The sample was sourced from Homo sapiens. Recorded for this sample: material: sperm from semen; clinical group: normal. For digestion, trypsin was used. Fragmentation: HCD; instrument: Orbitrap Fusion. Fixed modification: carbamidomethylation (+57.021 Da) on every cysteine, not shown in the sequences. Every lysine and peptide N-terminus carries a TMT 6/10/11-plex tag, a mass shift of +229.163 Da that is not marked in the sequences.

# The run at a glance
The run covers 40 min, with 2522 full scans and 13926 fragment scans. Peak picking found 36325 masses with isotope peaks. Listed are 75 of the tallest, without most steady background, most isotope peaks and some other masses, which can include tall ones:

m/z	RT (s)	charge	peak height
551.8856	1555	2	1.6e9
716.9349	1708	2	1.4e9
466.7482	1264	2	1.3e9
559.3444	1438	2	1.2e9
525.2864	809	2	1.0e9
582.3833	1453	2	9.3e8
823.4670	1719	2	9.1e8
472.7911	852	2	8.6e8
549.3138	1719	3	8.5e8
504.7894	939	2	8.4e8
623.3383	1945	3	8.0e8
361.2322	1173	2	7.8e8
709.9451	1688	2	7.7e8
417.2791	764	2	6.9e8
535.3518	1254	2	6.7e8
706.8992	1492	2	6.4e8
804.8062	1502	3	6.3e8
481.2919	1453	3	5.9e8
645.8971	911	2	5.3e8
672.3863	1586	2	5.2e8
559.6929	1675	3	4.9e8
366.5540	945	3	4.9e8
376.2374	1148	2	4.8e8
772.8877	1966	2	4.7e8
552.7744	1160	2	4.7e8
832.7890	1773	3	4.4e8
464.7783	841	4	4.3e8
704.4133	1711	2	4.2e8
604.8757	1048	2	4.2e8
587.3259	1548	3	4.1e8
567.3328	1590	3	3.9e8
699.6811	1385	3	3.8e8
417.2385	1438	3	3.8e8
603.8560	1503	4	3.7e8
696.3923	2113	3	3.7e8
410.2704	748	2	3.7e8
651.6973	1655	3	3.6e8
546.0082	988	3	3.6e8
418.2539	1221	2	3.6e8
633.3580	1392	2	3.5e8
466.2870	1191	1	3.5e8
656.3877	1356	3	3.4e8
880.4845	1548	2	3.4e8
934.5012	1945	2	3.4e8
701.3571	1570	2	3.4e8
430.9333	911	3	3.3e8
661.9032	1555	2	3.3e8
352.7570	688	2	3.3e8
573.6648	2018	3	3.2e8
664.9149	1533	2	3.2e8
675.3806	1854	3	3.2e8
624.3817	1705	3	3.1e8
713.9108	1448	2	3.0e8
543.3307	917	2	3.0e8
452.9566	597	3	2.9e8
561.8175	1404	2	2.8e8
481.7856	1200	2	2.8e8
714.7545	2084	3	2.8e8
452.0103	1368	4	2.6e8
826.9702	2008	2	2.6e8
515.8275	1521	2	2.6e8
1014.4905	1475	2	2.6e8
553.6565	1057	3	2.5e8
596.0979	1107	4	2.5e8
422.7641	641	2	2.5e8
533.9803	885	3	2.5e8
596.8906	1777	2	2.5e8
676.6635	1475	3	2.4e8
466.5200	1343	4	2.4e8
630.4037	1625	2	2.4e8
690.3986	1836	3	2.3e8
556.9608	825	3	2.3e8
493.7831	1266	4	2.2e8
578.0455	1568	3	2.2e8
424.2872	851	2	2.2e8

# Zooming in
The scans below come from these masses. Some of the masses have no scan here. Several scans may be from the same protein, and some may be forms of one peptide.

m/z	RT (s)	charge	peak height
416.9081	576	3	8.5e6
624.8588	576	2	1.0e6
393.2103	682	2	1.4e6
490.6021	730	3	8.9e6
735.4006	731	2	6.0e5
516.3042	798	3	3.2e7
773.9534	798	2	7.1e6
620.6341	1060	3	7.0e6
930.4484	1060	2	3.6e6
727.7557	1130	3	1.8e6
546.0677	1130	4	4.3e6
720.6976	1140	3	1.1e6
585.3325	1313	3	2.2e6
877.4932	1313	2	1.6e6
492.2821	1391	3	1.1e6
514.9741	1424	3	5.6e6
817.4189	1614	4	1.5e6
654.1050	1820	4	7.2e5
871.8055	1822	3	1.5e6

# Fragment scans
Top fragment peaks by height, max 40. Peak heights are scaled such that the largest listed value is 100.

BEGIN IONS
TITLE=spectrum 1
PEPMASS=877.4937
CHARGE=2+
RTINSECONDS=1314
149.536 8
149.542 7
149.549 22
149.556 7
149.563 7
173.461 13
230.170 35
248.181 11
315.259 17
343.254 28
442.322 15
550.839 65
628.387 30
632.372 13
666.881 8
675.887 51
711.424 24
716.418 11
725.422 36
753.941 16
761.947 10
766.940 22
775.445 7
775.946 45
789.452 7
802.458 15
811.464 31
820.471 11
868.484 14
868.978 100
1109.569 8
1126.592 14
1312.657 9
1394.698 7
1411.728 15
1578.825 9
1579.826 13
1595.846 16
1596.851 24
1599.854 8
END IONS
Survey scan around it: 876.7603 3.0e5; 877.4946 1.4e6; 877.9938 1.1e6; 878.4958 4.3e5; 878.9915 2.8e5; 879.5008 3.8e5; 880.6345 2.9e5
Peptide call: IVADKDYSVTAN - secure
Protein: L-lactate dehydrogenase B chain (LDHB, P07195)
What each peak is:
- intact tag, 230.170
- a1, 315.259
- b1, 343.254
- b2, 442.322
- b6(2+), 550.839
- b4, 628.387
- b7(2+), 632.372
- b8-H2O(2+), 666.881
- b8(2+), 675.887
- b9-H2O(2+), 716.418
- b9(2+), 725.422
- b10-H2O(2+), 766.940
- b10(2+), 775.946
- b11-H2O(2+), 802.458
- b11(2+), 811.464
- parent-H2O(2+), 868.484
- parent-NH3(2+), 868.978
- y8-NH3, 1109.569
- y8, 1126.592
- y10, 1312.657
- y11-NH3, 1394.698
- y11, 1411.728

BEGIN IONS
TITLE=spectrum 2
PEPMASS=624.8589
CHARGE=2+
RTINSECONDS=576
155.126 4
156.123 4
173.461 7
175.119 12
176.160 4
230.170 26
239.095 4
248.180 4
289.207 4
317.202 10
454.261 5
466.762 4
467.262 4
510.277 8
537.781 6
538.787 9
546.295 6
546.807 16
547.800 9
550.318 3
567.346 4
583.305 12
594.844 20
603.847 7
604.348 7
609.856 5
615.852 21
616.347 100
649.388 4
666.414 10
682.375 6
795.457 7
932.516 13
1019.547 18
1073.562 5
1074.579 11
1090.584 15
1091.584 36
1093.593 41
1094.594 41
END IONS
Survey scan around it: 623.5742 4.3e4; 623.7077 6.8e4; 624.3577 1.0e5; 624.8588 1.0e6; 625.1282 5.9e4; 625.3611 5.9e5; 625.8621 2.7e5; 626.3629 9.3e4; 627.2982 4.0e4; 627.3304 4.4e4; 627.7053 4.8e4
Peptide call: SHLIEHQR - probable
Protein: Zinc finger and SCAN domain-containing protein 12 (ZSCAN12, O43309) (or a close relative)
What each peak is:
- y1, 175.119
- intact tag, 230.170
- a1, 289.207
- b1, 317.202
- b2, 454.261
- y7(2+), 466.762
- y7(2+) iso1, 467.262
- b3, 567.346
- parent-H2O(2+), 615.852
- parent-NH3(2+), 616.347
- y5, 682.375
- y6, 795.457
- y7, 932.516
- b7, 1074.579

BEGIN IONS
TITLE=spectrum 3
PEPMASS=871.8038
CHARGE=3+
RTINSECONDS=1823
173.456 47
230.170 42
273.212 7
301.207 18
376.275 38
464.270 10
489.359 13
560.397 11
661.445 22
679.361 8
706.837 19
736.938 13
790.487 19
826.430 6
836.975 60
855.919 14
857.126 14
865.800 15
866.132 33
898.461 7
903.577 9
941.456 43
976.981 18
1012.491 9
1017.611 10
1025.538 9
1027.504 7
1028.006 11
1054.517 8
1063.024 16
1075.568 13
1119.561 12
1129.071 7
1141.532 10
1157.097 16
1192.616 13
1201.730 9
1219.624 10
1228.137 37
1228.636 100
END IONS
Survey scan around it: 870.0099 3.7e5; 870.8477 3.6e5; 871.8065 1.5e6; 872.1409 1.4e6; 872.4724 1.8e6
Peptide call: AYTNFDAERDALNIETAIK - secure
Protein: Annexin A2 (ANXA2, P07355) (or a close relative)
What each peak is:
- intact tag, 230.170
- a1, 273.212
- b1, 301.207
- y1, 376.275
- b2, 464.270
- y2, 489.359
- y3, 560.397
- y4, 661.445
- b4, 679.361
- b10(2+), 706.837
- y11(2+), 736.938
- y5, 790.487
- b5, 826.430
- y13(2+), 836.975
- b13(2+), 855.919
- parent-H2O(3+), 865.800
- parent-NH3(3+), 866.132
- y6, 903.577
- b6, 941.456
- b15(2+), 976.981
- b7, 1012.491
- y7, 1017.611
- b16(2+), 1027.504
- b16(2+) iso1, 1028.006
- b17-NH3(2+), 1054.517
- b17(2+), 1063.024
- y17(2+), 1075.568
- b18(2+), 1119.561
- b8, 1141.532
- y18(2+), 1157.097
- y9, 1201.730

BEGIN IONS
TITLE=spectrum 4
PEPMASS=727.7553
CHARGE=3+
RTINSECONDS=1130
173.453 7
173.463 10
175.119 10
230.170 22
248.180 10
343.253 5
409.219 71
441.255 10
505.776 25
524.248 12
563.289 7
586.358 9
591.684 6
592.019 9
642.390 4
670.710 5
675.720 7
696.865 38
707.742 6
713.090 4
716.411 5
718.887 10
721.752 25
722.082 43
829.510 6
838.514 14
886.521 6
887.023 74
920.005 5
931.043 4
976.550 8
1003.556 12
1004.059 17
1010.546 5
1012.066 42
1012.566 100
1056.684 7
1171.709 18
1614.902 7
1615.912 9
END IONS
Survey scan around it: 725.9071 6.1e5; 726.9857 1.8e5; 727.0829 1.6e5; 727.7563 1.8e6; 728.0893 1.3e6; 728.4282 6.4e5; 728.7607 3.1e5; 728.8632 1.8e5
Peptide call: LKQVEDEKN[+0.9840]SFR - secure
Protein: Myosin-9 (MYH9, P35579)
What each peak is:
- y1, 175.119
- intact tag, 230.170
- b1, 343.253
- y3, 409.219
- y5(2+), 441.255
- y6(2+), 505.776
- y4, 524.248
- y7(2+), 563.289
- b6(2+), 586.358
- parent-H2O(3+), 721.752
- parent-NH3(3+), 722.082
- b8(2+), 829.510
- b9(2+), 887.023
- y11(2+), 920.005
- y6, 1010.546
- b5, 1056.684
- b6, 1171.709

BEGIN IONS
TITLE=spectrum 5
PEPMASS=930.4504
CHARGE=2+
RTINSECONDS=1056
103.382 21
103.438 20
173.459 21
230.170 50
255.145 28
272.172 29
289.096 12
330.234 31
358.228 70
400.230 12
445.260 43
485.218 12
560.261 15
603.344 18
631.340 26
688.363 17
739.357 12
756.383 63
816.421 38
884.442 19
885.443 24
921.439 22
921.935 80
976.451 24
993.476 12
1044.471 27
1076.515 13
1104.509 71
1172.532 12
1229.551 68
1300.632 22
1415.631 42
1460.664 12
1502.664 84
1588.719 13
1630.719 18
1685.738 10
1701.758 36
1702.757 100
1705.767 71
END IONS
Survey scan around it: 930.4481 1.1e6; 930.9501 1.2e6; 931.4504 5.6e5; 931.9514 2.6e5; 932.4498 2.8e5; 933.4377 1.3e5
Peptide call: QSWGQCQPVCQPR - secure
Protein: Nephronectin (NPNT, Q6UXI9)
What each peak is:
- intact tag, 230.170
- y2-NH3, 255.145
- y2, 272.172
- internal QC, 289.096
- a1, 330.234
- b1, 358.228
- y3, 400.230
- b2, 445.260
- internal CQPV, 485.218
- y4, 560.261
- a3, 603.344
- b3, 631.340
- b4, 688.363
- y6-NH3, 739.357
- y6, 756.383
- b5, 816.421
- y7, 884.442
- parent-H2O(2+), 921.439
- parent-NH3(2+), 921.935
- b6, 976.451
- y8, 1044.471
- a7, 1076.515
- b7, 1104.509
- y9, 1172.532
- y10, 1229.551
- b9, 1300.632
- y11, 1415.631
- b10, 1460.664
- y12, 1502.664
- b11, 1588.719

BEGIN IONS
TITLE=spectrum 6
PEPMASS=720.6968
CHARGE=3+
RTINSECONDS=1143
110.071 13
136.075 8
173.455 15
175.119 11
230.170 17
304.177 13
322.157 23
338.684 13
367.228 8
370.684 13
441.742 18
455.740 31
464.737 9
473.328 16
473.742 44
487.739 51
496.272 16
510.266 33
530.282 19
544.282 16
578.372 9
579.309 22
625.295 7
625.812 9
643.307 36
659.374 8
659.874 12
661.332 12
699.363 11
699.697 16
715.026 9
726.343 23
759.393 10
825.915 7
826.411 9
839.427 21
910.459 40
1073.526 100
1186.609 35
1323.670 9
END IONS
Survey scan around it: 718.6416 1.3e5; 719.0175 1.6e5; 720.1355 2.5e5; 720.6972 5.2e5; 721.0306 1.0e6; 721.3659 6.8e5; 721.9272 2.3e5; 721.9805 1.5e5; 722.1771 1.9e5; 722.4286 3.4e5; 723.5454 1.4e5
Peptide call: HEM[+15.9949]PPHIYAITDTAYR - secure
Protein: Myosin-9 (MYH9, P35579)
What each peak is:
- H immonium, 110.071
- Y immonium, 136.075
- y1, 175.119
- intact tag, 230.170
- b3(2+), 322.157
- b1, 367.228
- b4(2+), 370.684
- y8(2+), 455.740
- b6(2+), 487.739
- b2, 496.272
- y4, 510.266
- b7(2+), 544.282
- b3-CH4SO, 579.309
- y5, 625.295
- b8(2+), 625.812
- b3, 643.307
- b9(2+), 661.332
- parent-CH4SO(3+), 699.363
- parent-CH4SO(3+) iso1, 699.697
- parent-NH3(3+), 715.026
- y6, 726.343
- y13(2+), 759.393
- b12(2+), 825.915
- b12(2+) iso1, 826.411
- y7, 839.427
- y8, 910.459
- y9, 1073.526
- y10, 1186.609
- y11, 1323.670

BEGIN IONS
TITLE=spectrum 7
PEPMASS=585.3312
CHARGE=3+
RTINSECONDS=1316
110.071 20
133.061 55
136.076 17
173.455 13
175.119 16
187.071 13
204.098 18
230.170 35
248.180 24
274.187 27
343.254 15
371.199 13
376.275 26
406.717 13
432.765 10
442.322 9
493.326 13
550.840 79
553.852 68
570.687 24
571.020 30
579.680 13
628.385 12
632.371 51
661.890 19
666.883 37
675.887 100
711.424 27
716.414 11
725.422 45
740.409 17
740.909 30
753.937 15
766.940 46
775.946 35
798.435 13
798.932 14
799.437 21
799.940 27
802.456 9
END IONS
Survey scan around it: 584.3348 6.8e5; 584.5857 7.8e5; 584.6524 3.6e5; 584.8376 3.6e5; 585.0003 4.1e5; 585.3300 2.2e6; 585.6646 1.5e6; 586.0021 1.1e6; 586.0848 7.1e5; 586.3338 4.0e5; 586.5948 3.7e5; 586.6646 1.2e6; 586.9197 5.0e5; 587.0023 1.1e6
The same neutral mass as scan 1, at another charge and at about the same time. Recurring here: scan 1's b1, b2, b4, b6(2+), b7(2+), b8(2+), b9(2+) and b10(2+).
Peptide call: IVADKDYSVTAN - secure
Protein: L-lactate dehydrogenase B chain (LDHB, P07195)
What each peak is:
- y1, 133.061
- Y immonium, 136.076
- y2-NH3, 187.071
- y2, 204.098
- intact tag, 230.170
- b1, 343.254
- b2, 442.322
- b5(2+), 493.326
- b6(2+), 550.840
- b4, 628.385
- b7(2+), 632.371
- b8-H2O(2+), 666.883
- b8(2+), 675.887
- b9-H2O(2+), 716.414
- b9(2+), 725.422
- b10-H2O(2+), 766.940
- b10(2+), 775.946
- b11-H2O(2+), 802.456

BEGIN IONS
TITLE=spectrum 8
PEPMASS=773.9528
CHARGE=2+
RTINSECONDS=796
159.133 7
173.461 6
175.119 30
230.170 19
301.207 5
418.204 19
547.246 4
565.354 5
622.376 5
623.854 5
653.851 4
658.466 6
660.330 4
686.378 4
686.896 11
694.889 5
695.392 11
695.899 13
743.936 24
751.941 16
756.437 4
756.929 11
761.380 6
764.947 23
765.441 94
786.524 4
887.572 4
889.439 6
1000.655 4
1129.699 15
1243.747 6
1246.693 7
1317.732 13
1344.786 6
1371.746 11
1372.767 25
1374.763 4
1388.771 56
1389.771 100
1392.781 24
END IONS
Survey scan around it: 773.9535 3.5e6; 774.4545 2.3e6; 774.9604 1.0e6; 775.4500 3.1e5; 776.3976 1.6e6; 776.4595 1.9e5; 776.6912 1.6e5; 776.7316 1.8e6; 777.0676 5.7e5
Peptide call: AKQTLENER - secure
Protein: Myosin-9 (MYH9, P35579)
What each peak is:
- y1, 175.119
- intact tag, 230.170
- b1, 301.207
- y3, 418.204
- y4, 547.246
- b6(2+), 565.354
- b7(2+), 622.376
- y8(2+), 623.854
- b2, 658.466
- y5, 660.330
- b8(2+), 686.896
- y6, 761.380
- parent-H2O(2+), 764.947
- parent-NH3(2+), 765.441
- b3, 786.524
- b4, 887.572
- y7, 889.439
- b5, 1000.655
- b6, 1129.699
- b7, 1243.747
- y8, 1246.693

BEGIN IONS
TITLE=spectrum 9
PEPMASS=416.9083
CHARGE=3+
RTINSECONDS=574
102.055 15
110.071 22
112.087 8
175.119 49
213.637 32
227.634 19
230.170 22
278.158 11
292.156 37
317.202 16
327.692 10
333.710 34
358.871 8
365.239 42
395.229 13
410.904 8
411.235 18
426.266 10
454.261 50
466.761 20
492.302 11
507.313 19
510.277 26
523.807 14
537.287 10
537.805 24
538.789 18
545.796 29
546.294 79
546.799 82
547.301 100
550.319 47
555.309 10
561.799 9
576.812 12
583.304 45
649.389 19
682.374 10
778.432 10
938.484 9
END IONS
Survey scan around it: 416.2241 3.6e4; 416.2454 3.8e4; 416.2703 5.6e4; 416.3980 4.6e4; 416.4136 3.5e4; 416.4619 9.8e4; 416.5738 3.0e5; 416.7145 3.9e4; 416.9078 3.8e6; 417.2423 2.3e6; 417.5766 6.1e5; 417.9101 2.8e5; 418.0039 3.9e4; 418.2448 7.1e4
Same neutral mass as scan 2, at another charge and at about the same time. Shared peaks include scan 2's b1, b2, y1 and y7(2+).
Peptide call: SHLIEHQR - uncertain
Protein: Zinc finger and SCAN domain-containing protein 12 (ZSCAN12, O43309) (or a close relative), if the peptide is right
What each peak is:
- E immonium, 102.055
- H immonium, 110.071
- R-NH3 immonium, 112.087
- y1, 175.119
- b2(2+), 227.634
- intact tag, 230.170
- b1, 317.202
- parent-H2O(3+), 410.904
- a2, 426.266
- b2, 454.261
- y7(2+), 466.761

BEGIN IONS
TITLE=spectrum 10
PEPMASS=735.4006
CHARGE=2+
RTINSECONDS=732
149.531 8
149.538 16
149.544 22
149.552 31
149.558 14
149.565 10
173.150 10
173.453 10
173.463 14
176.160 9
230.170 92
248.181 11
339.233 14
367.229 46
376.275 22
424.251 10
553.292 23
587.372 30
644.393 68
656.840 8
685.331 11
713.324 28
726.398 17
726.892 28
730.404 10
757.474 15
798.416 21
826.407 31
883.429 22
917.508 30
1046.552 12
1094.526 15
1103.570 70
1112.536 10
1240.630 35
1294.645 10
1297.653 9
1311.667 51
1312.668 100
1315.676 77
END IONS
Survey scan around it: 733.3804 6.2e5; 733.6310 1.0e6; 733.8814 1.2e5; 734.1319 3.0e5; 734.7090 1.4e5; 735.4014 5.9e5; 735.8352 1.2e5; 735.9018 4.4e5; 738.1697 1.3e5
Peptide call: HGECIGPNK - secure
Protein: Nephronectin (NPNT, Q6UXI9)
What each peak is:
- intact tag, 230.170
- a1, 339.233
- b1, 367.229
- y1, 376.275
- b2, 424.251
- b3, 553.292
- y3, 587.372
- y4, 644.393
- a4, 685.331
- b4, 713.324
- parent-H2O(2+), 726.398
- parent-NH3(2+), 726.892
- y5, 757.474
- a5, 798.416
- b5, 826.407
- b6, 883.429
- y6, 917.508
- y7, 1046.552
- b8, 1094.526
- y8, 1103.570

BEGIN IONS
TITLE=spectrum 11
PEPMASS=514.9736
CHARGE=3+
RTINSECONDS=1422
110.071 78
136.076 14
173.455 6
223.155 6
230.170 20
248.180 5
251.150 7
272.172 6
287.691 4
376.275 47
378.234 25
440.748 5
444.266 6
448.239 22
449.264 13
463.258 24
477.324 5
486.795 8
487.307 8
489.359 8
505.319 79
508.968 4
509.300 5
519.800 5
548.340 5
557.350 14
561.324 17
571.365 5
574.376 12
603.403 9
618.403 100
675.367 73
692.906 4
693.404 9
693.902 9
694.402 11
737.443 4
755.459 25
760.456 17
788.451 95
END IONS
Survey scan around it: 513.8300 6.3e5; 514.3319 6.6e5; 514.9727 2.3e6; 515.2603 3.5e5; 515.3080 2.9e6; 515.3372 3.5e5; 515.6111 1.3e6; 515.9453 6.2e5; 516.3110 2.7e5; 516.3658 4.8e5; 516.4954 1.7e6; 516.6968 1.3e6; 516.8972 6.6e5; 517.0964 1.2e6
Peptide call: W[+31.9898]INLHLEK - probable
Protein: Calmin (CLMN, Q96JQ2)
What each peak is:
- H immonium, 110.071
- internal LH-CO, 223.155
- intact tag, 230.170
- internal LH, 251.150
- y1, 376.275
- y4(2+), 378.234
- b1, 448.239
- b5(2+), 463.258
- y2-H2O, 487.307
- y2, 505.319
- parent-H2O(3+), 508.968
- parent-NH3(3+), 509.300
- b6(2+), 519.800
- y7(2+), 548.340
- b2, 561.324
- y3, 618.403
- b3, 675.367
- y4-H2O, 737.443
- y4, 755.459
- a4, 760.456
- b4, 788.451

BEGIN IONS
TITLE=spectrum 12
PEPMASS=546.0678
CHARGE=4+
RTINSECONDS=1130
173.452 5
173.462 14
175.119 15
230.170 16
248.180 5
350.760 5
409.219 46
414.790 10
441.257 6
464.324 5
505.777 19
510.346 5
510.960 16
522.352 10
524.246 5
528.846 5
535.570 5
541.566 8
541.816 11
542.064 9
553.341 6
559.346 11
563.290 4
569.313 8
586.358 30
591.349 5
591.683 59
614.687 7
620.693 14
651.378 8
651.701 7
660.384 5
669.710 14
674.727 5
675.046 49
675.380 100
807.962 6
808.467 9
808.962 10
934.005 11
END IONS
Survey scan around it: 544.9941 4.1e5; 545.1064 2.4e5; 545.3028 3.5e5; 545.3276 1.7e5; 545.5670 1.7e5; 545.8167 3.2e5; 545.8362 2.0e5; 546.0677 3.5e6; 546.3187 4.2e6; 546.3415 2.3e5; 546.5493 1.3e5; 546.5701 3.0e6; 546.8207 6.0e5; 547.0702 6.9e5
The same neutral mass as scan 4, in a different charge state and at about the same time. Recurring here: that scan's b6(2+), y1, y3, y4, y5(2+), y6(2+) and y7(2+).
Peptide call: LKQVEDEKN[+0.9840]SFR - secure
Protein: Myosin-9 (MYH9, P35579)
What each peak is:
- y1, 175.119
- intact tag, 230.170
- b2(2+), 350.760
- y3, 409.219
- b3(2+), 414.790
- y5(2+), 441.257
- b4(2+), 464.324
- y6(2+), 505.777
- y4, 524.246
- b5(2+), 528.846
- parent-H2O(4+), 541.566
- parent-NH3(4+), 541.816
- parent-NH3(4+) iso1, 542.064
- b8(3+), 553.341
- y7(2+), 563.290
- b6(2+), 586.358
- b9(3+), 591.683
- b10(3+), 620.693

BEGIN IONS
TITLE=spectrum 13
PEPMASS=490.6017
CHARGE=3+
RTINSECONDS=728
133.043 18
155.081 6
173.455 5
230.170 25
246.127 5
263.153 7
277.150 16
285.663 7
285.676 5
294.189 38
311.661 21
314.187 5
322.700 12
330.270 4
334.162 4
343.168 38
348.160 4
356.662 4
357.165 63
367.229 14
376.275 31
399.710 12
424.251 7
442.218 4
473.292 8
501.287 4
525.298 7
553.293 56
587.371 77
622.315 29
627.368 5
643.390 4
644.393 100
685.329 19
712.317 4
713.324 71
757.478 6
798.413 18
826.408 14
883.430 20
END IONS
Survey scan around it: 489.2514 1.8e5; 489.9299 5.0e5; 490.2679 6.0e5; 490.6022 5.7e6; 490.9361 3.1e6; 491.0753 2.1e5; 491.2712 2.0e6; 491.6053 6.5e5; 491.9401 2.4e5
The same neutral mass as scan 10, at another charge and at about the same time. Shared peaks include scan 10's b3, b4, b5, b6, y1, y3, y4 and y5.
Peptide call: HGECIGPNK - secure
Protein: Nephronectin (NPNT, Q6UXI9)
What each peak is:
- C(cam) immonium, 133.043
- internal GP, 155.081
- intact tag, 230.170
- b3(2+), 277.150
- y3-NH3(2+), 285.676
- y3(2+), 294.189
- y4-NH3(2+), 314.187
- y4(2+), 322.700
- b4-H2O(2+), 348.160
- b4(2+), 357.165
- b1, 367.229
- y1, 376.275
- b2, 424.251
- b6(2+), 442.218
- y2-NH3, 473.292
- a3, 525.298
- b3, 553.293
- y3, 587.371
- y4-NH3, 627.368
- y4, 644.393
- a4, 685.329
- b4, 713.324
- y5, 757.478
- a5, 798.413
- b5, 826.408
- b6, 883.430

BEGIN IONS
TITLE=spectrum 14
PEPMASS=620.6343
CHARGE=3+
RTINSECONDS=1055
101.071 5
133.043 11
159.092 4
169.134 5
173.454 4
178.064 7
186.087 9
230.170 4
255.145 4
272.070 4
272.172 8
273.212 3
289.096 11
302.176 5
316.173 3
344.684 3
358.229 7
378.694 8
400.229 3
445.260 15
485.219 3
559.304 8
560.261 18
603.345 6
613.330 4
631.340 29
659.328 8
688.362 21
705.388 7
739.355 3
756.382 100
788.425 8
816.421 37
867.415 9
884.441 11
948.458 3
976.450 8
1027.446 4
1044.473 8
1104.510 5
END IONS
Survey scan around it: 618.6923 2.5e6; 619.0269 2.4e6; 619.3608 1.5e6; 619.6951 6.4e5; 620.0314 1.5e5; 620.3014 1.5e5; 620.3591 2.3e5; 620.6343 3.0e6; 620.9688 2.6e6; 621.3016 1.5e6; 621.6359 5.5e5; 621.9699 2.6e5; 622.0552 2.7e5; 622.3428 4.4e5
Same neutral mass as scan 5, at another charge and at about the same time. Recurring here: scan 5's b6, b7, y2, y3, y4, y6, y7 and y8.
Peptide call: QSWGQCQPVCQPR - secure
Protein: Nephronectin (NPNT, Q6UXI9)
What each peak is:
- Q immonium, 101.071
- C(cam) immonium, 133.043
- W immonium, 159.092
- internal GQ, 186.087
- intact tag, 230.170
- y2-NH3, 255.145
- y2, 272.172
- internal QC, 289.096
- b1, 358.229
- y6(2+), 378.694
- y3, 400.229
- b2, 445.260
- internal CQPV, 485.219
- y4, 560.261
- a3, 603.345
- b3-H2O, 613.330
- b3, 631.340
- y5, 659.328
- b4, 688.362
- y6-NH3, 739.355
- y6, 756.382
- a5, 788.425
- b5, 816.421
- y7-NH3, 867.415
- y7, 884.441
- a6, 948.458
- b6, 976.450
- y8-NH3, 1027.446
- y8, 1044.473
- b7, 1104.510

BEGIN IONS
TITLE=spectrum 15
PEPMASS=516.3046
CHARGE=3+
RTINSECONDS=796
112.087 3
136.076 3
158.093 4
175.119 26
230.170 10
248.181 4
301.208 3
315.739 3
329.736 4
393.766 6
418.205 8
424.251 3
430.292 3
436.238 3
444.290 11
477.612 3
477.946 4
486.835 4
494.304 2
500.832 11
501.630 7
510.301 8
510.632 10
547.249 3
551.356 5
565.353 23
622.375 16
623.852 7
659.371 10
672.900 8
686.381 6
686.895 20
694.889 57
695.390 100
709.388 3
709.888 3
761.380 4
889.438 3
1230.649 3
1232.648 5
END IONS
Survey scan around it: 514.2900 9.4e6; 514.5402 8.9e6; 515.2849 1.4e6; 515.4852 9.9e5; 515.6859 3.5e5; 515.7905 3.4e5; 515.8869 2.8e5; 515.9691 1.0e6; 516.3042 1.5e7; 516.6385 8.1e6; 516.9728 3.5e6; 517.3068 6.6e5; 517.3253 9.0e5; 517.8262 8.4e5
Same neutral mass as scan 8, at another charge and at about the same time. Recurring here: that scan's b7(2+), b8(2+), y1, y3, y4, y6, y7 and y8(2+).
Peptide call: AKQTLENER - secure
Protein: Myosin-9 (MYH9, P35579)
What each peak is:
- R-NH3 immonium, 112.087
- y1-NH3, 158.093
- y1, 175.119
- intact tag, 230.170
- b1, 301.208
- b2(2+), 329.736
- b3(2+), 393.766
- y3, 418.205
- b4(2+), 444.290
- b5(2+), 500.832
- parent-H2O(3+), 510.301
- parent-NH3(3+), 510.632
- y4, 547.249
- b6(2+), 565.353
- b7(2+), 622.375
- y8(2+), 623.852
- b8(2+), 686.895
- y6, 761.380
- y7, 889.438

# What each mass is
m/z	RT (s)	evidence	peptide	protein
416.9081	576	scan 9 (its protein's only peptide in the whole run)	SHLIEHQR (uncertain)	ZSCAN12 (or a close relative), if the peptide is right (rests on one peptide)
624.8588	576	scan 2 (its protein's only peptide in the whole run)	SHLIEHQR	ZSCAN12 (or a close relative) (rests on one peptide)
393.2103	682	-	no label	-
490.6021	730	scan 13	HGECIGPNK	NPNT
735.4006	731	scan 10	HGECIGPNK	NPNT
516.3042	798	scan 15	AKQTLENER	MYH9
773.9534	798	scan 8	AKQTLENER	MYH9
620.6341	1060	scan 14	QSWGQCQPVCQPR	NPNT
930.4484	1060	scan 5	QSWGQCQPVCQPR	NPNT
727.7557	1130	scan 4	LKQVEDEKN[+0.9840]SFR	MYH9
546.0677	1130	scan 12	LKQVEDEKN[+0.9840]SFR	MYH9
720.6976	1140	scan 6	HEM[+15.9949]PPHIYAITDTAYR	MYH9
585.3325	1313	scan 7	IVADKDYSVTAN	LDHB
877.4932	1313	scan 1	IVADKDYSVTAN	LDHB
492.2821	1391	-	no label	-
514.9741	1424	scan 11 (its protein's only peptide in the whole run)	W[+31.9898]INLHLEK	CLMN (rests on one peptide)
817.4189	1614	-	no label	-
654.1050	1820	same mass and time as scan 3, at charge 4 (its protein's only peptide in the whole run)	AYTNFDAERDALNIETAIK	ANXA2 (or a close relative) (rests on one peptide)
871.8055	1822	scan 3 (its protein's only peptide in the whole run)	AYTNFDAERDALNIETAIK	ANXA2 (or a close relative) (rests on one peptide)

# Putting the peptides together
- Scans 4, 6, 8, 12 and 15: 3 peptides of Myosin-9 (MYH9, P35579). These scans cover residues 144-159, 1218-1226 and 1331-1342 of its 1960 residues.
- Scans 5, 10, 13 and 14: 2 peptides of Nephronectin (NPNT, Q6UXI9). These scans cover residues 51-63 and 66-74 of its 565 residues.